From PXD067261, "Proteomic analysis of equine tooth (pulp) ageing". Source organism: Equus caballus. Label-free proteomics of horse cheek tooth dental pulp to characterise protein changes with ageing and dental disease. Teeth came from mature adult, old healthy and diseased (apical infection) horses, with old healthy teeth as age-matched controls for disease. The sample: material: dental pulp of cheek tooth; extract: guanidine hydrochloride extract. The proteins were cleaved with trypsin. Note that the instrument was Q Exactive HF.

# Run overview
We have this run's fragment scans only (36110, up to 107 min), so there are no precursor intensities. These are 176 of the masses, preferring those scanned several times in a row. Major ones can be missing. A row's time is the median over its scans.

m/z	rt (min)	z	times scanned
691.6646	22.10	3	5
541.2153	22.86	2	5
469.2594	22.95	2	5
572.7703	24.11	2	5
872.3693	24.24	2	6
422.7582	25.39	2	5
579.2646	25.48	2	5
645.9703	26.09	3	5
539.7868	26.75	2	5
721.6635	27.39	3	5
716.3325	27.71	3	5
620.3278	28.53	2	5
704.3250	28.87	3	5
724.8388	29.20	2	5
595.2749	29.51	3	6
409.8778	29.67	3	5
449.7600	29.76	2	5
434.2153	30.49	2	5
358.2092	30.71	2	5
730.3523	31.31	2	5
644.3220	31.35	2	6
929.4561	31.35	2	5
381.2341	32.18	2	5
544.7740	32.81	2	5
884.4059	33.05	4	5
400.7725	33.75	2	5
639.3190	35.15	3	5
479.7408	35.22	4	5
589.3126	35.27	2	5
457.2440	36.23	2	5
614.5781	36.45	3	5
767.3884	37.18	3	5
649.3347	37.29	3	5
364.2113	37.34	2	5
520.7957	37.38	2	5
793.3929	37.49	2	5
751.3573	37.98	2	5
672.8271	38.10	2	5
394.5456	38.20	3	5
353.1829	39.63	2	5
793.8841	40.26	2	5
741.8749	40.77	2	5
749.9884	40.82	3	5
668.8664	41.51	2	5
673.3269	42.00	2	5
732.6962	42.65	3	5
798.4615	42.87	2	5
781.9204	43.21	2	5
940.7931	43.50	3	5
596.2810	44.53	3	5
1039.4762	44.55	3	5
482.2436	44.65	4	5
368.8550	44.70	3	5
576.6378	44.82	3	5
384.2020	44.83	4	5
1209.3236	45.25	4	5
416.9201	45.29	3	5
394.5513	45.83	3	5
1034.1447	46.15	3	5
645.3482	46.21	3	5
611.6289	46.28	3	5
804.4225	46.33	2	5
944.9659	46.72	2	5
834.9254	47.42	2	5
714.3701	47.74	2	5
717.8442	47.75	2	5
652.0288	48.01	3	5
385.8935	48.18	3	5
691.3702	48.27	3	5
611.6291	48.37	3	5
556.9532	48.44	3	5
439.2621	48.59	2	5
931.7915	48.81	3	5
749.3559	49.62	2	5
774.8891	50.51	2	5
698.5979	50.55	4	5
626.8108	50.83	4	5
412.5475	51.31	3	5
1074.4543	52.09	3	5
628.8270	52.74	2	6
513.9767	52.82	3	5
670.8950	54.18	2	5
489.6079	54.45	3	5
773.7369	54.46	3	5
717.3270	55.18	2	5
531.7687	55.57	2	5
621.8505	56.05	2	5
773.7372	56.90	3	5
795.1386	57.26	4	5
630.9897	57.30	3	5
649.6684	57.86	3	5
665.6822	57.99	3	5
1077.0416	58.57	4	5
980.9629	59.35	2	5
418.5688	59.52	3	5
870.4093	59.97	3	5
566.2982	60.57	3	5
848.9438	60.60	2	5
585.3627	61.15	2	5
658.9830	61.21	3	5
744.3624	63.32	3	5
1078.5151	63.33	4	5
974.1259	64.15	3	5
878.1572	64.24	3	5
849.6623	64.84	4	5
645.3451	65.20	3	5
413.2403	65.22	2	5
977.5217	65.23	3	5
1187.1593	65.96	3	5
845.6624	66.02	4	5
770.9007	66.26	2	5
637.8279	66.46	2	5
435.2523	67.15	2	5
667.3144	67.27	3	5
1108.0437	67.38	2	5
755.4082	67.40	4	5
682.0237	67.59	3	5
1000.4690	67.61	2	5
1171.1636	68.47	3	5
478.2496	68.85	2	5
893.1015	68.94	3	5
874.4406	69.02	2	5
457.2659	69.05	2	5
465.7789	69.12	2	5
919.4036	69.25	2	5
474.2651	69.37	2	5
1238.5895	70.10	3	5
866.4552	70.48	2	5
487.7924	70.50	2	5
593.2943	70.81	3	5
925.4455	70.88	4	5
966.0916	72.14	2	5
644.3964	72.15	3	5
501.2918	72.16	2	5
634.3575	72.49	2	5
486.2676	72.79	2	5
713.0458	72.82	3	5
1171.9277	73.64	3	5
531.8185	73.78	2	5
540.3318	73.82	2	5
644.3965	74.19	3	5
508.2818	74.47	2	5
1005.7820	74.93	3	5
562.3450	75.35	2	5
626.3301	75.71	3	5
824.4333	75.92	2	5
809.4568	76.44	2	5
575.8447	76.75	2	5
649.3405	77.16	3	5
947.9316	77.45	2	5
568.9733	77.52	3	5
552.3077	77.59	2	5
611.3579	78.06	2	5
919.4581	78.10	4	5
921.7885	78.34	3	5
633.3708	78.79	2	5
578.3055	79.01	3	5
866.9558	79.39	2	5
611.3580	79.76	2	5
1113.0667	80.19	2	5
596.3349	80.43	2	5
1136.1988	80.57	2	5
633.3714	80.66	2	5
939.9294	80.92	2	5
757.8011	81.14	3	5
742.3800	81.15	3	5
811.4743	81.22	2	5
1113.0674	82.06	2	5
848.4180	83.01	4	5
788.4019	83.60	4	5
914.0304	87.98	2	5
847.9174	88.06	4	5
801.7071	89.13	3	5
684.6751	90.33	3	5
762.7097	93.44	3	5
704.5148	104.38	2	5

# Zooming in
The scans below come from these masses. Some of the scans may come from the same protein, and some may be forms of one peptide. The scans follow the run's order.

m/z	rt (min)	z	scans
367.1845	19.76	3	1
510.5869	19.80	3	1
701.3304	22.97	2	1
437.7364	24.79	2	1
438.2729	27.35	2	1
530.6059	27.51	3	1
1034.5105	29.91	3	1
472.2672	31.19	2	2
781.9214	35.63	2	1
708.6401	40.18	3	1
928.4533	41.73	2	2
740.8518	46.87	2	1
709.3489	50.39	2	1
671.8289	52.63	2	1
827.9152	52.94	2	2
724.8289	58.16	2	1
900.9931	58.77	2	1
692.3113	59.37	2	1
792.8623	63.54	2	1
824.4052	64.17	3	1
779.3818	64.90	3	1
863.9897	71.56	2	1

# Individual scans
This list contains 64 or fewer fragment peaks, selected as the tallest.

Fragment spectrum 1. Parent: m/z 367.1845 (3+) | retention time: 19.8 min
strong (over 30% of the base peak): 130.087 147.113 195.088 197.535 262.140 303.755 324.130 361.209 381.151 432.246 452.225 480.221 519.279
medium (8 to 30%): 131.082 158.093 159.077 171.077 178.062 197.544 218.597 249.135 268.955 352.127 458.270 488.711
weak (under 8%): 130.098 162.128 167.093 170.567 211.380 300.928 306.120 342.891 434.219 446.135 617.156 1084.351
Top hit: GHEGVTSAVDK [secure]
From: CD151 molecule (CD151, F6RLK0)
Ions assigned:
* 130.087 = y1-NH3
* 131.082 = internal SA-CO
* 147.113 = y1
* 159.077 = internal SA
* 167.093 = a2
* 195.088 = b2
* 262.140 = y2
* 306.120 = b3-H2O
* 324.130 = b3
* 361.209 = y3
* 381.151 = b4
* 432.246 = y4
* 452.225 = a5
* 480.221 = b5
* 519.279 = y5

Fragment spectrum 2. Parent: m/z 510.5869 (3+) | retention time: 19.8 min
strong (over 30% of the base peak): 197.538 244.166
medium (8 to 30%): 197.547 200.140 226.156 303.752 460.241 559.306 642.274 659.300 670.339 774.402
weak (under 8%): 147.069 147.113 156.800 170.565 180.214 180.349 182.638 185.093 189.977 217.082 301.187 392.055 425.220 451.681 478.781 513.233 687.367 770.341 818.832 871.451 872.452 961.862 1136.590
Top hit: KATDNEPSQVSEPK [secure]
From: EMILIN-2 (EMILIN2, A0A9L0TJ16)
Ions assigned:
* 147.113 = y1
* 185.093 = internal PS
* 200.140 = b2
* 217.082 = internal TD
* 226.156 = y2-H2O
* 244.166 = y2
* 301.187 = b3
* 460.241 = y4
* 513.233 = b5-NH3
* 559.306 = y5
* 642.274 = b6-NH3
* 659.300 = b6
* 670.339 = y6-NH3
* 687.367 = y6
* 774.402 = y7
* 871.451 = y8
* 872.452 = y8 isotope

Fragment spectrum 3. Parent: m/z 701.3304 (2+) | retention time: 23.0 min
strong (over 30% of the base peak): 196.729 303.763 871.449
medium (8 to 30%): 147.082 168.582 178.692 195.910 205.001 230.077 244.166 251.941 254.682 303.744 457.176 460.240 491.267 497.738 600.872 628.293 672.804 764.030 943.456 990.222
Compared with scan 2, this peptide measures about 128.09 Da lighter. The peaks in common include scan 2's y2, y4 and y8.
Top hit: ATDNEPSQVSEPK [probable]
From: EMILIN-2 (EMILIN2, A0A9L0TJ16)
Ions assigned:
* 244.166 = y2
* 460.240 = y4
* 628.293 = internal PSQVSE
* 871.449 = y8

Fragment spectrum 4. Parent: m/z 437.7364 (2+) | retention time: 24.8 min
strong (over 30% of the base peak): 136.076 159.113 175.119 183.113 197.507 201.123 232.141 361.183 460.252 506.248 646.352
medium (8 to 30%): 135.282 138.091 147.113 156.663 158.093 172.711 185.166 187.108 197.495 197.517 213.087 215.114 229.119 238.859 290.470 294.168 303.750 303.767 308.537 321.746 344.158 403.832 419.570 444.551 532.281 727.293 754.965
Top hit: EVSVVEGR [secure]
From: EMILIN-2 (EMILIN2, A0A9L0TJ16)
Ions assigned:
* 158.093 = y1-NH3
* 159.113 = internal VS-CO
* 175.119 = y1
* 187.108 = internal VS
* 201.123 = a2
* 215.114 = y2-NH3
* 229.119 = b2
* 232.141 = y2
* 344.158 = y3-NH3
* 361.183 = y3
* 460.252 = y4
* 646.352 = y6

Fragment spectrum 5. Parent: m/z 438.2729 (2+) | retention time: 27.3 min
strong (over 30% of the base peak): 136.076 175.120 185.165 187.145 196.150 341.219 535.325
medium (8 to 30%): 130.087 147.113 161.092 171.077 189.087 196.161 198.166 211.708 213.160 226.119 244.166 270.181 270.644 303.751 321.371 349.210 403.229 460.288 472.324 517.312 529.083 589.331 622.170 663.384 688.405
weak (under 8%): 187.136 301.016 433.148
Top hit: LVGAPPPPK [secure]
From: Solute carrier family 23 member 2 (LOC100067491, A0A3Q2ICW3)
Ions assigned:
* 130.087 = y1-NH3
* 147.113 = y1
* 185.165 = a2
* 213.160 = b2
* 226.119 = internal GAP
* 244.166 = y2
* 270.181 = b3
* 341.219 = b4
* 517.312 = b6-H2O
* 535.325 = b6
* 589.331 = y6-NH3
* 663.384 = y7

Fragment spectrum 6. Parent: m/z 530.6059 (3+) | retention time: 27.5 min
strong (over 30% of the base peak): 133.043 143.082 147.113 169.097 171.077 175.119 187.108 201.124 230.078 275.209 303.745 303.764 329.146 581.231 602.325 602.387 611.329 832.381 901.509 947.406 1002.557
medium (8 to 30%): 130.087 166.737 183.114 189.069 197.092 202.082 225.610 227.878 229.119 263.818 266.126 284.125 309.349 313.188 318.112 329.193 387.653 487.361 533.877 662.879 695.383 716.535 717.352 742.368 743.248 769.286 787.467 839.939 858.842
Top hit: VNDVC(cam)TNGQDLVKK [secure]
From: Spectrin alpha chain, non-erythrocytic 1 (SPTAN1, F6UPN4)
Ions assigned:
* 130.087 = y1-NH3
* 133.043 = imm(C(cam))
* 147.113 = y1
* 197.092 = b2-NH3
* 275.209 = y2
* 329.146 = b3
* 487.361 = y4
* 602.387 = y5
* 787.467 = y7
* 901.509 = y8
* 1002.557 = y9

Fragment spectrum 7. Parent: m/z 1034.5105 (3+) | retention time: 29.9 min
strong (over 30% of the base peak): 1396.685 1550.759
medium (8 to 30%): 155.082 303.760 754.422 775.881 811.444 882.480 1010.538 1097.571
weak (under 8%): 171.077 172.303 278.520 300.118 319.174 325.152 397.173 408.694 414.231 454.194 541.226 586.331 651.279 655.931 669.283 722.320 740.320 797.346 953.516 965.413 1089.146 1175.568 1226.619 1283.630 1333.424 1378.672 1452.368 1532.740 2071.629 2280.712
Top hit: not identified

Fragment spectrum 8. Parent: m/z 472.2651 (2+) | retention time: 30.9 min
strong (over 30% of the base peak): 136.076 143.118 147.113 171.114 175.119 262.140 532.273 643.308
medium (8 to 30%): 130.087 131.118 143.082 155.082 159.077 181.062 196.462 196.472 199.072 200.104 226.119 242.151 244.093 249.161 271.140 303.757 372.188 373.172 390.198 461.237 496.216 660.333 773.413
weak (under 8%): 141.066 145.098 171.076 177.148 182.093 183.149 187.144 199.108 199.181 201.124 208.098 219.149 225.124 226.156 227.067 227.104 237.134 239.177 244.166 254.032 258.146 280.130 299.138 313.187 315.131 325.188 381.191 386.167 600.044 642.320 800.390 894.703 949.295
Top hit: GLLQAAQDK [secure]
From: Laminin subunit beta 2 (LAMB2, F7BK38)
Ions assigned:
* 130.087 = y1-NH3
* 143.082 = internal AA
* 143.118 = a2
* 147.113 = y1
* 171.114 = b2
* 200.104 = internal QA
* 242.151 = internal LQ
* 244.093 = internal QD
* 262.140 = y2
* 271.140 = internal QAA
* 313.187 = internal LQA
* 315.131 = internal AQD
* 372.188 = y3-H2O
* 373.172 = y3-NH3
* 386.167 = internal AAQD
* 390.198 = y3
* 461.237 = y4
* 532.273 = y5
* 642.320 = y6-H2O
* 643.308 = y6-NH3
* 660.333 = y6
* 773.413 = y7

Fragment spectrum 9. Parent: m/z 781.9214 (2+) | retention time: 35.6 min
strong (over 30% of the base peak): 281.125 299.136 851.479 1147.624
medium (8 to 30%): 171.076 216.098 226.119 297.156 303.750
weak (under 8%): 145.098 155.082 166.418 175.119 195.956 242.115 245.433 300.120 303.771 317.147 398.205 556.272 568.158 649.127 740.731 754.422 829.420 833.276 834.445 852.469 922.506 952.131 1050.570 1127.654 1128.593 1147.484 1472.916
Top hit: NTTVPGAAPPAGVAPSR [secure]
From: Microtubule-associated protein (MAP4, A0A3Q2LJQ0)
Ions assigned:
* 155.082 = internal PG
* 175.119 = y1
* 216.098 = b2
* 226.119 = internal PGA
* 297.156 = internal PGAA
* 299.136 = b3-H2O
* 300.120 = b3-NH3
* 317.147 = b3
* 398.205 = b4-H2O
* 754.422 = y8
* 834.445 = y9-NH3
* 851.479 = y9
* 922.506 = y10
* 1050.570 = y12
* 1147.624 = y13

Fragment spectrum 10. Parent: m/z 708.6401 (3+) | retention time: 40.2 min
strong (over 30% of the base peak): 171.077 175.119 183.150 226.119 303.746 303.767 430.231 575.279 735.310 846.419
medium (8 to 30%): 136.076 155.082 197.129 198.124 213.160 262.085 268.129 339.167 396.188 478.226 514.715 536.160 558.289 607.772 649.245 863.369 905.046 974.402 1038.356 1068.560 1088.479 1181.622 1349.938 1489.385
Top hit: C(cam)TC(cam)NLLGTDPQQC(cam)PSTDR selected as M+1 [secure]
From: Laminin subunit beta 2 (LAMB2, F7BK38)
Ions assigned:
* 175.119 = y1
* 262.085 = b2
* 478.226 = y4
* 536.160 = b4
* 575.279 = y5
* 649.245 = b5
* 735.310 = y6
* 863.369 = y7
* 974.402 = y8-NH3
* 1088.479 = y9

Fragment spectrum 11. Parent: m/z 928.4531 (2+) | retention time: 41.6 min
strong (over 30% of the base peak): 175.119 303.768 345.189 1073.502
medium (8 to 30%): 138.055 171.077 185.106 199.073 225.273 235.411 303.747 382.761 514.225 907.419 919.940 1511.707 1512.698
Top hit: GPVGAP(ox)GPKGDSYP(ox)GAAGP(ox)R [outside chance]; else GP(ox)VGAPGPKGDSYP(ox)GAAGP(ox)R [outside chance]
From: Collagen alpha-1(XXVIII) chain (COL28A1, A0A9L0RKZ4), if the peptide is right
Ions assigned, assuming the first:
* 171.077 = internal P(ox)G
* 175.119 = y1
* 345.189 = y3
* 907.419 = y9
* 919.940 = prec-NH3^2
* 1511.707 = b17
* 1512.698 = b17 isotope

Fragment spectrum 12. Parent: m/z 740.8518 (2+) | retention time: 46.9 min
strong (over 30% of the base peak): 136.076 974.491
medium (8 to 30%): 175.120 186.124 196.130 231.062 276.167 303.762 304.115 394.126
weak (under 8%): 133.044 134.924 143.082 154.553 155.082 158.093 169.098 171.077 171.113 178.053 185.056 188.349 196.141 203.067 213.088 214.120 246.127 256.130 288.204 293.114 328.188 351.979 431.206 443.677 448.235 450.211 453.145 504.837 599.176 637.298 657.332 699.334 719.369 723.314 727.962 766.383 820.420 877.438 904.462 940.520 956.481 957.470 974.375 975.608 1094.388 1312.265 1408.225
Top hit: DDYIPGTLQSDTR [secure]
From: Laminin subunit beta 2 (LAMB2, F7BK38)
Ions assigned:
* 136.076 = imm(Y)
* 155.082 = internal PG
* 158.093 = y1-NH3
* 175.120 = y1
* 203.067 = a2
* 231.062 = b2
* 256.130 = internal PGT
* 276.167 = y2
* 304.115 = internal SDT
* 394.126 = b3
* 719.369 = y6
* 820.420 = y7
* 877.438 = y8
* 956.481 = y9-H2O
* 957.470 = y9-NH3
* 974.491 = y9

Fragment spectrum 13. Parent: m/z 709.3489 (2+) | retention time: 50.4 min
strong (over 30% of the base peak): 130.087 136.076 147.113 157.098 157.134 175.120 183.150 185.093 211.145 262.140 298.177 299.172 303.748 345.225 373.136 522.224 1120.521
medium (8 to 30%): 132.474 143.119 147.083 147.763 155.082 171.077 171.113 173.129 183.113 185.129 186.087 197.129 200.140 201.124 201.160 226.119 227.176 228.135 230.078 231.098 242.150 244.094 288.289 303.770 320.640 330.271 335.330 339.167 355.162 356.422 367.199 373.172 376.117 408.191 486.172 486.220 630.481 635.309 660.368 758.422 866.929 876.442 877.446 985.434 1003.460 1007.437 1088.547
Top hit: SPLLDQELMEDK [secure]
From: Enoyl reductase (ER) domain-containing protein (LOC111772842, A0A3Q2HYX3)
Ions assigned:
* 130.087 = y1-NH3
* 147.113 = y1
* 157.098 = a2
* 185.093 = b2
* 262.140 = y2
* 298.177 = b3
* 373.136 = internal DQE
* 373.172 = y3-H2O
* 376.117 = internal MED
* 486.220 = internal LDQE
* 522.224 = y4
* 635.309 = y5
* 1007.437 = y8
* 1120.521 = y9
Likely co-fragmented peptide: IANLQTDLSDGLR/2 at m/z 708.38, with y1 175.120, b2 185.129, b3 299.172, y3 345.225, y6 660.368, y8 876.442

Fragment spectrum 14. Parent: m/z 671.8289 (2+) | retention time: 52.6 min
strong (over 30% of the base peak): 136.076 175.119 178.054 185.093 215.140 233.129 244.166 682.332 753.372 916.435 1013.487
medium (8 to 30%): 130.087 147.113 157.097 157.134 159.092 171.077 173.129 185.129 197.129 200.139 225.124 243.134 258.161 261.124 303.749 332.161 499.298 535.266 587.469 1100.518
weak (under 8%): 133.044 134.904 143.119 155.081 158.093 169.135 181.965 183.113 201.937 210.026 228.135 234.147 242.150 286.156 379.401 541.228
Top hit: EISPYAFSC(cam)IR [secure]
From: Extracellular matrix protein 2 (ECM2, A0A9L0T2T3)
Ions assigned:
* 133.044 = imm(C(cam))
* 136.076 = imm(Y)
* 157.097 = internal SP-CO
* 158.093 = y1-NH3
* 175.119 = y1
* 185.093 = internal SP
* 215.140 = a2
* 225.124 = b2-H2O
* 233.129 = internal PY-CO
* 243.134 = b2
* 261.124 = internal PY
* 332.161 = internal PYA
* 535.266 = y4
* 682.332 = y5
* 753.372 = y6
* 916.435 = y7
* 1013.487 = y8
* 1100.518 = y9

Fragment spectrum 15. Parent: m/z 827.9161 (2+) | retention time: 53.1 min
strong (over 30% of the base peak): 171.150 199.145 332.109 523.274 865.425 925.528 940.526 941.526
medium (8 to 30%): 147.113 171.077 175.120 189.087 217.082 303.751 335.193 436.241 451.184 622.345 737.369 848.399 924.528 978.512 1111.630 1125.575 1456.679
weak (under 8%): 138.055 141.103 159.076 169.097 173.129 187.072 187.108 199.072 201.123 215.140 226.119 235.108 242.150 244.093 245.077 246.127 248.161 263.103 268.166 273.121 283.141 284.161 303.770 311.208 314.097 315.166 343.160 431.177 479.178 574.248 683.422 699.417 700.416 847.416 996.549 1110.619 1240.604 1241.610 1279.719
Top hit: VVSEDFLQDVSTSTK [secure]
From: Poly [ADP-ribose] polymerase (PARP1, A0A3Q2HCI1)
Ions assigned:
* 147.113 = y1
* 169.097 = internal VS-H2O
* 171.077 = internal ST-H2O
* 171.150 = a2
* 187.108 = internal VS
* 189.087 = internal ST
* 199.072 = internal SE-H2O
* 199.145 = b2
* 217.082 = internal SE
* 235.108 = internal DF-CO
* 242.150 = internal LQ
* 244.093 = internal QD
* 245.077 = internal ED
* 248.161 = y2
* 263.103 = internal DF
* 268.166 = b3-H2O
* 314.097 = internal SED-H2O
* 332.109 = internal SED
* 335.193 = y3
* 343.160 = internal QDV
* 431.177 = internal VSED
* 436.241 = y4
* 479.178 = internal SEDF
* 523.274 = y5
* 622.345 = y6
* 737.369 = y7
* 847.416 = y8-H2O
* 848.399 = y8-NH3
* 865.425 = y8
* 978.512 = y9
* 1125.575 = y10
* 1240.604 = y11
* 1241.610 = y11 isotope
* 1456.679 = y13

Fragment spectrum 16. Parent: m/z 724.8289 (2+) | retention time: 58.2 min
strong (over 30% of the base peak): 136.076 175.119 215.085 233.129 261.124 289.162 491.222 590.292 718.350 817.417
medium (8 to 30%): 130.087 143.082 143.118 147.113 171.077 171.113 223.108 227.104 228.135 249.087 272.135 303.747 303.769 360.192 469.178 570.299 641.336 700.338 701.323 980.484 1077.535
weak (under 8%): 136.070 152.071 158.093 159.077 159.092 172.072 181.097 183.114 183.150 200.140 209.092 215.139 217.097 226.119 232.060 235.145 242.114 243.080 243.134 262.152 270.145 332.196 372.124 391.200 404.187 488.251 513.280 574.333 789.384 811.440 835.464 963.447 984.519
Top hit: C(pyrocam)VEPYVQVSDNR [favoured]
From: EGF-containing fibulin-like extracellular matrix protein 2 (EFEMP2, A0A5F5PL54), if the peptide is right
Ions assigned:
* 136.076 = imm(Y)
* 158.093 = y1-NH3
* 175.119 = y1
* 200.140 = internal VQ-CO
* 209.092 = internal EP-H2O
* 215.085 = a2
* 227.104 = internal EP
* 228.135 = internal VQ
* 233.129 = internal PY-CO
* 243.080 = b2
* 261.124 = internal PY
* 272.135 = y2-NH3
* 289.162 = y2
* 360.192 = internal PYV
* 372.124 = b3
* 391.200 = internal YVQ
* 404.187 = y3
* 469.178 = b4
* 488.251 = internal PYVQ
* 491.222 = y4
* 590.292 = y5
* 700.338 = y6-H2O
* 701.323 = y6-NH3
* 718.350 = y6
* 817.417 = y7
* 963.447 = y8-NH3
* 980.484 = y8
* 1077.535 = y9

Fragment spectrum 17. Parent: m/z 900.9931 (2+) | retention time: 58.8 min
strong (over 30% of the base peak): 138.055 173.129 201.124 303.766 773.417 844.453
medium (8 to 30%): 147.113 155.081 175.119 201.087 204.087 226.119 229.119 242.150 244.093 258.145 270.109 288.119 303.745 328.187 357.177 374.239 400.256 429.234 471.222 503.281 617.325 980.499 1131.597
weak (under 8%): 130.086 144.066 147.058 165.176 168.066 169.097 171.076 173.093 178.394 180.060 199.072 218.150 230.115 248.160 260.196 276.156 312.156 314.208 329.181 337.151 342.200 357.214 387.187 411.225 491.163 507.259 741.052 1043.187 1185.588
Top hit: TVLDLQSSIAGVNENLK [secure]
From: EMILIN-2 (EMILIN2, A0A9L0TJ16)
Ions assigned:
* 130.086 = y1-NH3
* 147.113 = y1
* 173.129 = a2
* 201.124 = b2
* 229.119 = internal LD
* 242.150 = internal LQ
* 244.093 = internal NE
* 260.196 = y2
* 314.208 = b3
* 328.187 = internal VLD
* 329.181 = internal LQS
* 342.200 = internal LDL
* 357.177 = internal DLQ
* 357.214 = y3-NH3
* 374.239 = y3
* 411.225 = b4-H2O
* 429.234 = b4
* 471.222 = internal NENL
* 503.281 = y4
* 617.325 = y5
* 773.417 = y7
* 844.453 = b8
* 1131.597 = y11

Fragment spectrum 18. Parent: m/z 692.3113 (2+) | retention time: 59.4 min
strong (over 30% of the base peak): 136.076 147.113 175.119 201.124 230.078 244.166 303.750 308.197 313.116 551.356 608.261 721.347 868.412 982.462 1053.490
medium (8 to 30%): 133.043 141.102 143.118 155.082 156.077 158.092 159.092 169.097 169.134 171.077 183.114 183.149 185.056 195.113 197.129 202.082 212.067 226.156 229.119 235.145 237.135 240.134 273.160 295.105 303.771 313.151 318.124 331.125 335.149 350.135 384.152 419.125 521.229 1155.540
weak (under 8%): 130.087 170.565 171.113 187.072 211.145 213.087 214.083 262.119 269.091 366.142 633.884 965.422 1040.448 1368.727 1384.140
Top hit: DNTANFLSWC(cam)R [secure]
From: Growth arrest specific 2 (GAS2, A0A3Q2H4D9)
Ions assigned:
* 133.043 = imm(C(cam))
* 158.092 = y1-NH3
* 159.092 = imm(W)
* 175.119 = y1
* 183.114 = internal LS-H2O
* 201.124 = internal LS
* 202.082 = a2
* 212.067 = b2-H2O
* 230.078 = b2
* 262.119 = internal NF
* 313.116 = b3-H2O
* 318.124 = y2-NH3
* 331.125 = b3
* 335.149 = y2
* 384.152 = b4-H2O
* 521.229 = y3
* 608.261 = y4
* 721.347 = y5
* 868.412 = y6
* 965.422 = y7-NH3
* 982.462 = y7
* 1053.490 = y8

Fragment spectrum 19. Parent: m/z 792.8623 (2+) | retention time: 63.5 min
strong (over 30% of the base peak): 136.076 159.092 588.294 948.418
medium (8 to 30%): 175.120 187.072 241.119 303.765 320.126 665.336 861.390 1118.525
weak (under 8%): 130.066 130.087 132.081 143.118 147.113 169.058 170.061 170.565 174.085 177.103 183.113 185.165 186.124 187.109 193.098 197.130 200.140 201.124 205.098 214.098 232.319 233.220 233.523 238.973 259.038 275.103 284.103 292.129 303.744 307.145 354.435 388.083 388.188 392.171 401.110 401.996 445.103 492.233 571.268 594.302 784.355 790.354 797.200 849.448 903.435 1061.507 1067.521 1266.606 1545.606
Top hit: DGFFGLSASDPVGC(cam)R [secure]
From: Laminin subunit beta 2 (LAMB2, F7BK38)
Ions assigned:
* 175.120 = y1
* 177.103 = internal GF-CO
* 183.113 = internal LS-H2O
* 197.130 = internal PV
* 201.124 = internal LS
* 205.098 = internal GF
* 292.129 = a3
* 320.126 = b3
* 392.171 = y3
* 571.268 = y5-NH3
* 588.294 = y5
* 784.355 = prec-NH3^2
* 790.354 = y7
* 861.390 = y8
* 948.418 = y9
* 1061.507 = y10
* 1118.525 = y11

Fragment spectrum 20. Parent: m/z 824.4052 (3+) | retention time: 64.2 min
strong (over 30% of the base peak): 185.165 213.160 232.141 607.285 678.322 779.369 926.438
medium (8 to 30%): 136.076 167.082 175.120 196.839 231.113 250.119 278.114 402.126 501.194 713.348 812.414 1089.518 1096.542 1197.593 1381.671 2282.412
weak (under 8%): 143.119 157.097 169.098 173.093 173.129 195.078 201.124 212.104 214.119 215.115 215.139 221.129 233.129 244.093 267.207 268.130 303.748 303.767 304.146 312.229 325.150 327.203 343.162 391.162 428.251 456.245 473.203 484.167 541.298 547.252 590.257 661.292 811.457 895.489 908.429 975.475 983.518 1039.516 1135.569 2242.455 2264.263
Top hit: VLVNDGDVYNPSTGIFTAPYDGR selected as M+1 [secure]
From: EMILIN-2 (EMILIN2, A0A9L0TJ16)
Ions assigned:
* 136.076 = imm(Y)
* 169.098 = internal AP
* 173.093 = internal TA
* 175.120 = y1
* 185.165 = a2
* 212.104 = internal NP
* 213.160 = b2
* 214.119 = internal VN
* 215.115 = y2-NH3
* 232.141 = y2
* 250.119 = internal YN-CO
* 278.114 = internal YN
* 304.146 = y5^2
* 312.229 = b3
* 327.203 = internal LVN
* 343.162 = internal PSTG
* 402.126 = internal NDGD
* 456.245 = internal PSTGI
* 541.298 = b5
* 590.257 = y5-NH3
* 607.285 = y5
* 661.292 = y6-NH3
* 678.322 = y6
* 713.348 = b7
* 779.369 = y7
* 812.414 = b8
* 908.429 = y8-H2O
* 926.438 = y8
* 975.475 = b9
* 1039.516 = y9
* 1089.518 = b10
* 1096.542 = y10
* 1197.593 = y11
* 1381.671 = y13

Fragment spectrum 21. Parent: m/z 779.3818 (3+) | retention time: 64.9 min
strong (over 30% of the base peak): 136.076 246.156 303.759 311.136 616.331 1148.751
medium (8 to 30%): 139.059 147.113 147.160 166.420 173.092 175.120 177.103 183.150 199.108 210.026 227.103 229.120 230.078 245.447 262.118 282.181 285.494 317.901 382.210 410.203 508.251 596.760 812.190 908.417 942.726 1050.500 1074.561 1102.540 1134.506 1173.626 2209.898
Top hit: LDNEFDRLVVPEADVDFDAR selected as M+1 [probable]
From: EMILIN-2 (EMILIN2, A0A9L0TJ16)
Ions assigned:
* 175.120 = y1
* 229.120 = b2
* 246.156 = y2
* 508.251 = y4
* 908.417 = y8
* 1074.561 = a9
* 1102.540 = b9
* 1134.506 = y10

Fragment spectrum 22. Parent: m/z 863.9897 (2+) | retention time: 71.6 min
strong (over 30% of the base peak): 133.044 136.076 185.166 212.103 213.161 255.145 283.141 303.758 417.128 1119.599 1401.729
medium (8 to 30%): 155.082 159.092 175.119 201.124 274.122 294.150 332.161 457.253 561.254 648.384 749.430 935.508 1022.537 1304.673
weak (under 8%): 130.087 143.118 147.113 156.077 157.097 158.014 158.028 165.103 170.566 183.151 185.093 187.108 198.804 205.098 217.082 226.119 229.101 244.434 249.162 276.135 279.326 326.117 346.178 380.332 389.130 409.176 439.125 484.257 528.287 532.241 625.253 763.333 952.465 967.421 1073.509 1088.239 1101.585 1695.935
Top hit: LVIPGGAPSWTGLGFVR [secure]
From: Laminin subunit beta 2 (LAMB2, F7BK38)
Ions assigned:
* 159.092 = imm(W)
* 175.119 = y1
* 185.166 = a2
* 212.103 = internal PGG
* 213.161 = b2
* 226.119 = internal GAP
* 283.141 = internal PGGA
* 648.384 = y6
* 749.430 = y7
* 935.508 = y8
* 1022.537 = y9
* 1101.585 = y10-H2O
* 1119.599 = y10
* 1304.673 = y13
* 1401.729 = y14

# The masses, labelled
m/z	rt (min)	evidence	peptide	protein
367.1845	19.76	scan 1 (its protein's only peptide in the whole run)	GHEGVTSAVDK	CD151 (rests on one peptide)
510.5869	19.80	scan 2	KATDNEPSQVSEPK	EMILIN2
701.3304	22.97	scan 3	ATDNEPSQVSEPK	EMILIN2
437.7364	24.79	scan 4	EVSVVEGR	EMILIN2
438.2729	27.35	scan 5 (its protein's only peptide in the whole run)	LVGAPPPPK	Solute carrier family 23 member 2 (A0A3Q2ICW3) (rests on one peptide)
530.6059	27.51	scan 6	VNDVC(cam)TNGQDLVKK	SPTAN1
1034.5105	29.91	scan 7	not assigned	-
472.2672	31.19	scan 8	GLLQAAQDK	LAMB2
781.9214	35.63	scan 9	NTTVPGAAPPAGVAPSR	MAP4
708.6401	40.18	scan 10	C(cam)TC(cam)NLLGTDPQQC(cam)PSTDR selected as M+1	LAMB2
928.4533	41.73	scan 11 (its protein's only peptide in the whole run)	GPVGAP(ox)GPKGDSYP(ox)GAAGP(ox)R (only a guess)	COL28A1, if the peptide is right (rests on one peptide)
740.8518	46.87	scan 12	DDYIPGTLQSDTR	LAMB2
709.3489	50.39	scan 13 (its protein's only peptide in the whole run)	SPLLDQELMEDK	Enoyl reductase (ER) domain-containing protein (A0A3Q2HYX3) (rests on one peptide)
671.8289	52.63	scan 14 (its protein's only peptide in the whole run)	EISPYAFSC(cam)IR	ECM2 (rests on one peptide)
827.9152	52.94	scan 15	VVSEDFLQDVSTSTK	PARP1
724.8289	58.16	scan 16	C(pyrocam)VEPYVQVSDNR (uncertain)	EFEMP2, if the peptide is right
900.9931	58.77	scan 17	TVLDLQSSIAGVNENLK	EMILIN2
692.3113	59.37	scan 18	DNTANFLSWC(cam)R	GAS2
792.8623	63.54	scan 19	DGFFGLSASDPVGC(cam)R	LAMB2
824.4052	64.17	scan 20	VLVNDGDVYNPSTGIFTAPYDGR selected as M+1	EMILIN2
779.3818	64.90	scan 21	LDNEFDRLVVPEADVDFDAR selected as M+1	EMILIN2
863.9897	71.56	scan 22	LVIPGGAPSWTGLGFVR	LAMB2

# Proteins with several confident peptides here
- Scans 2, 3, 4, 17, 20 and 21: 6 peptides of EMILIN-2 (EMILIN2, A0A9L0TJ16). These scans cover residues 152-165, 207-223, 442-461, 709-716 and 970-992 of its 1094 residues.
- Scans 8, 10, 12, 19 and 22: 5 peptides of Laminin subunit beta 2 (LAMB2, F7BK38). These scans cover residues 492-506, 623-639, 699-711, 1076-1093 and 1778-1786 of its 1836 residues.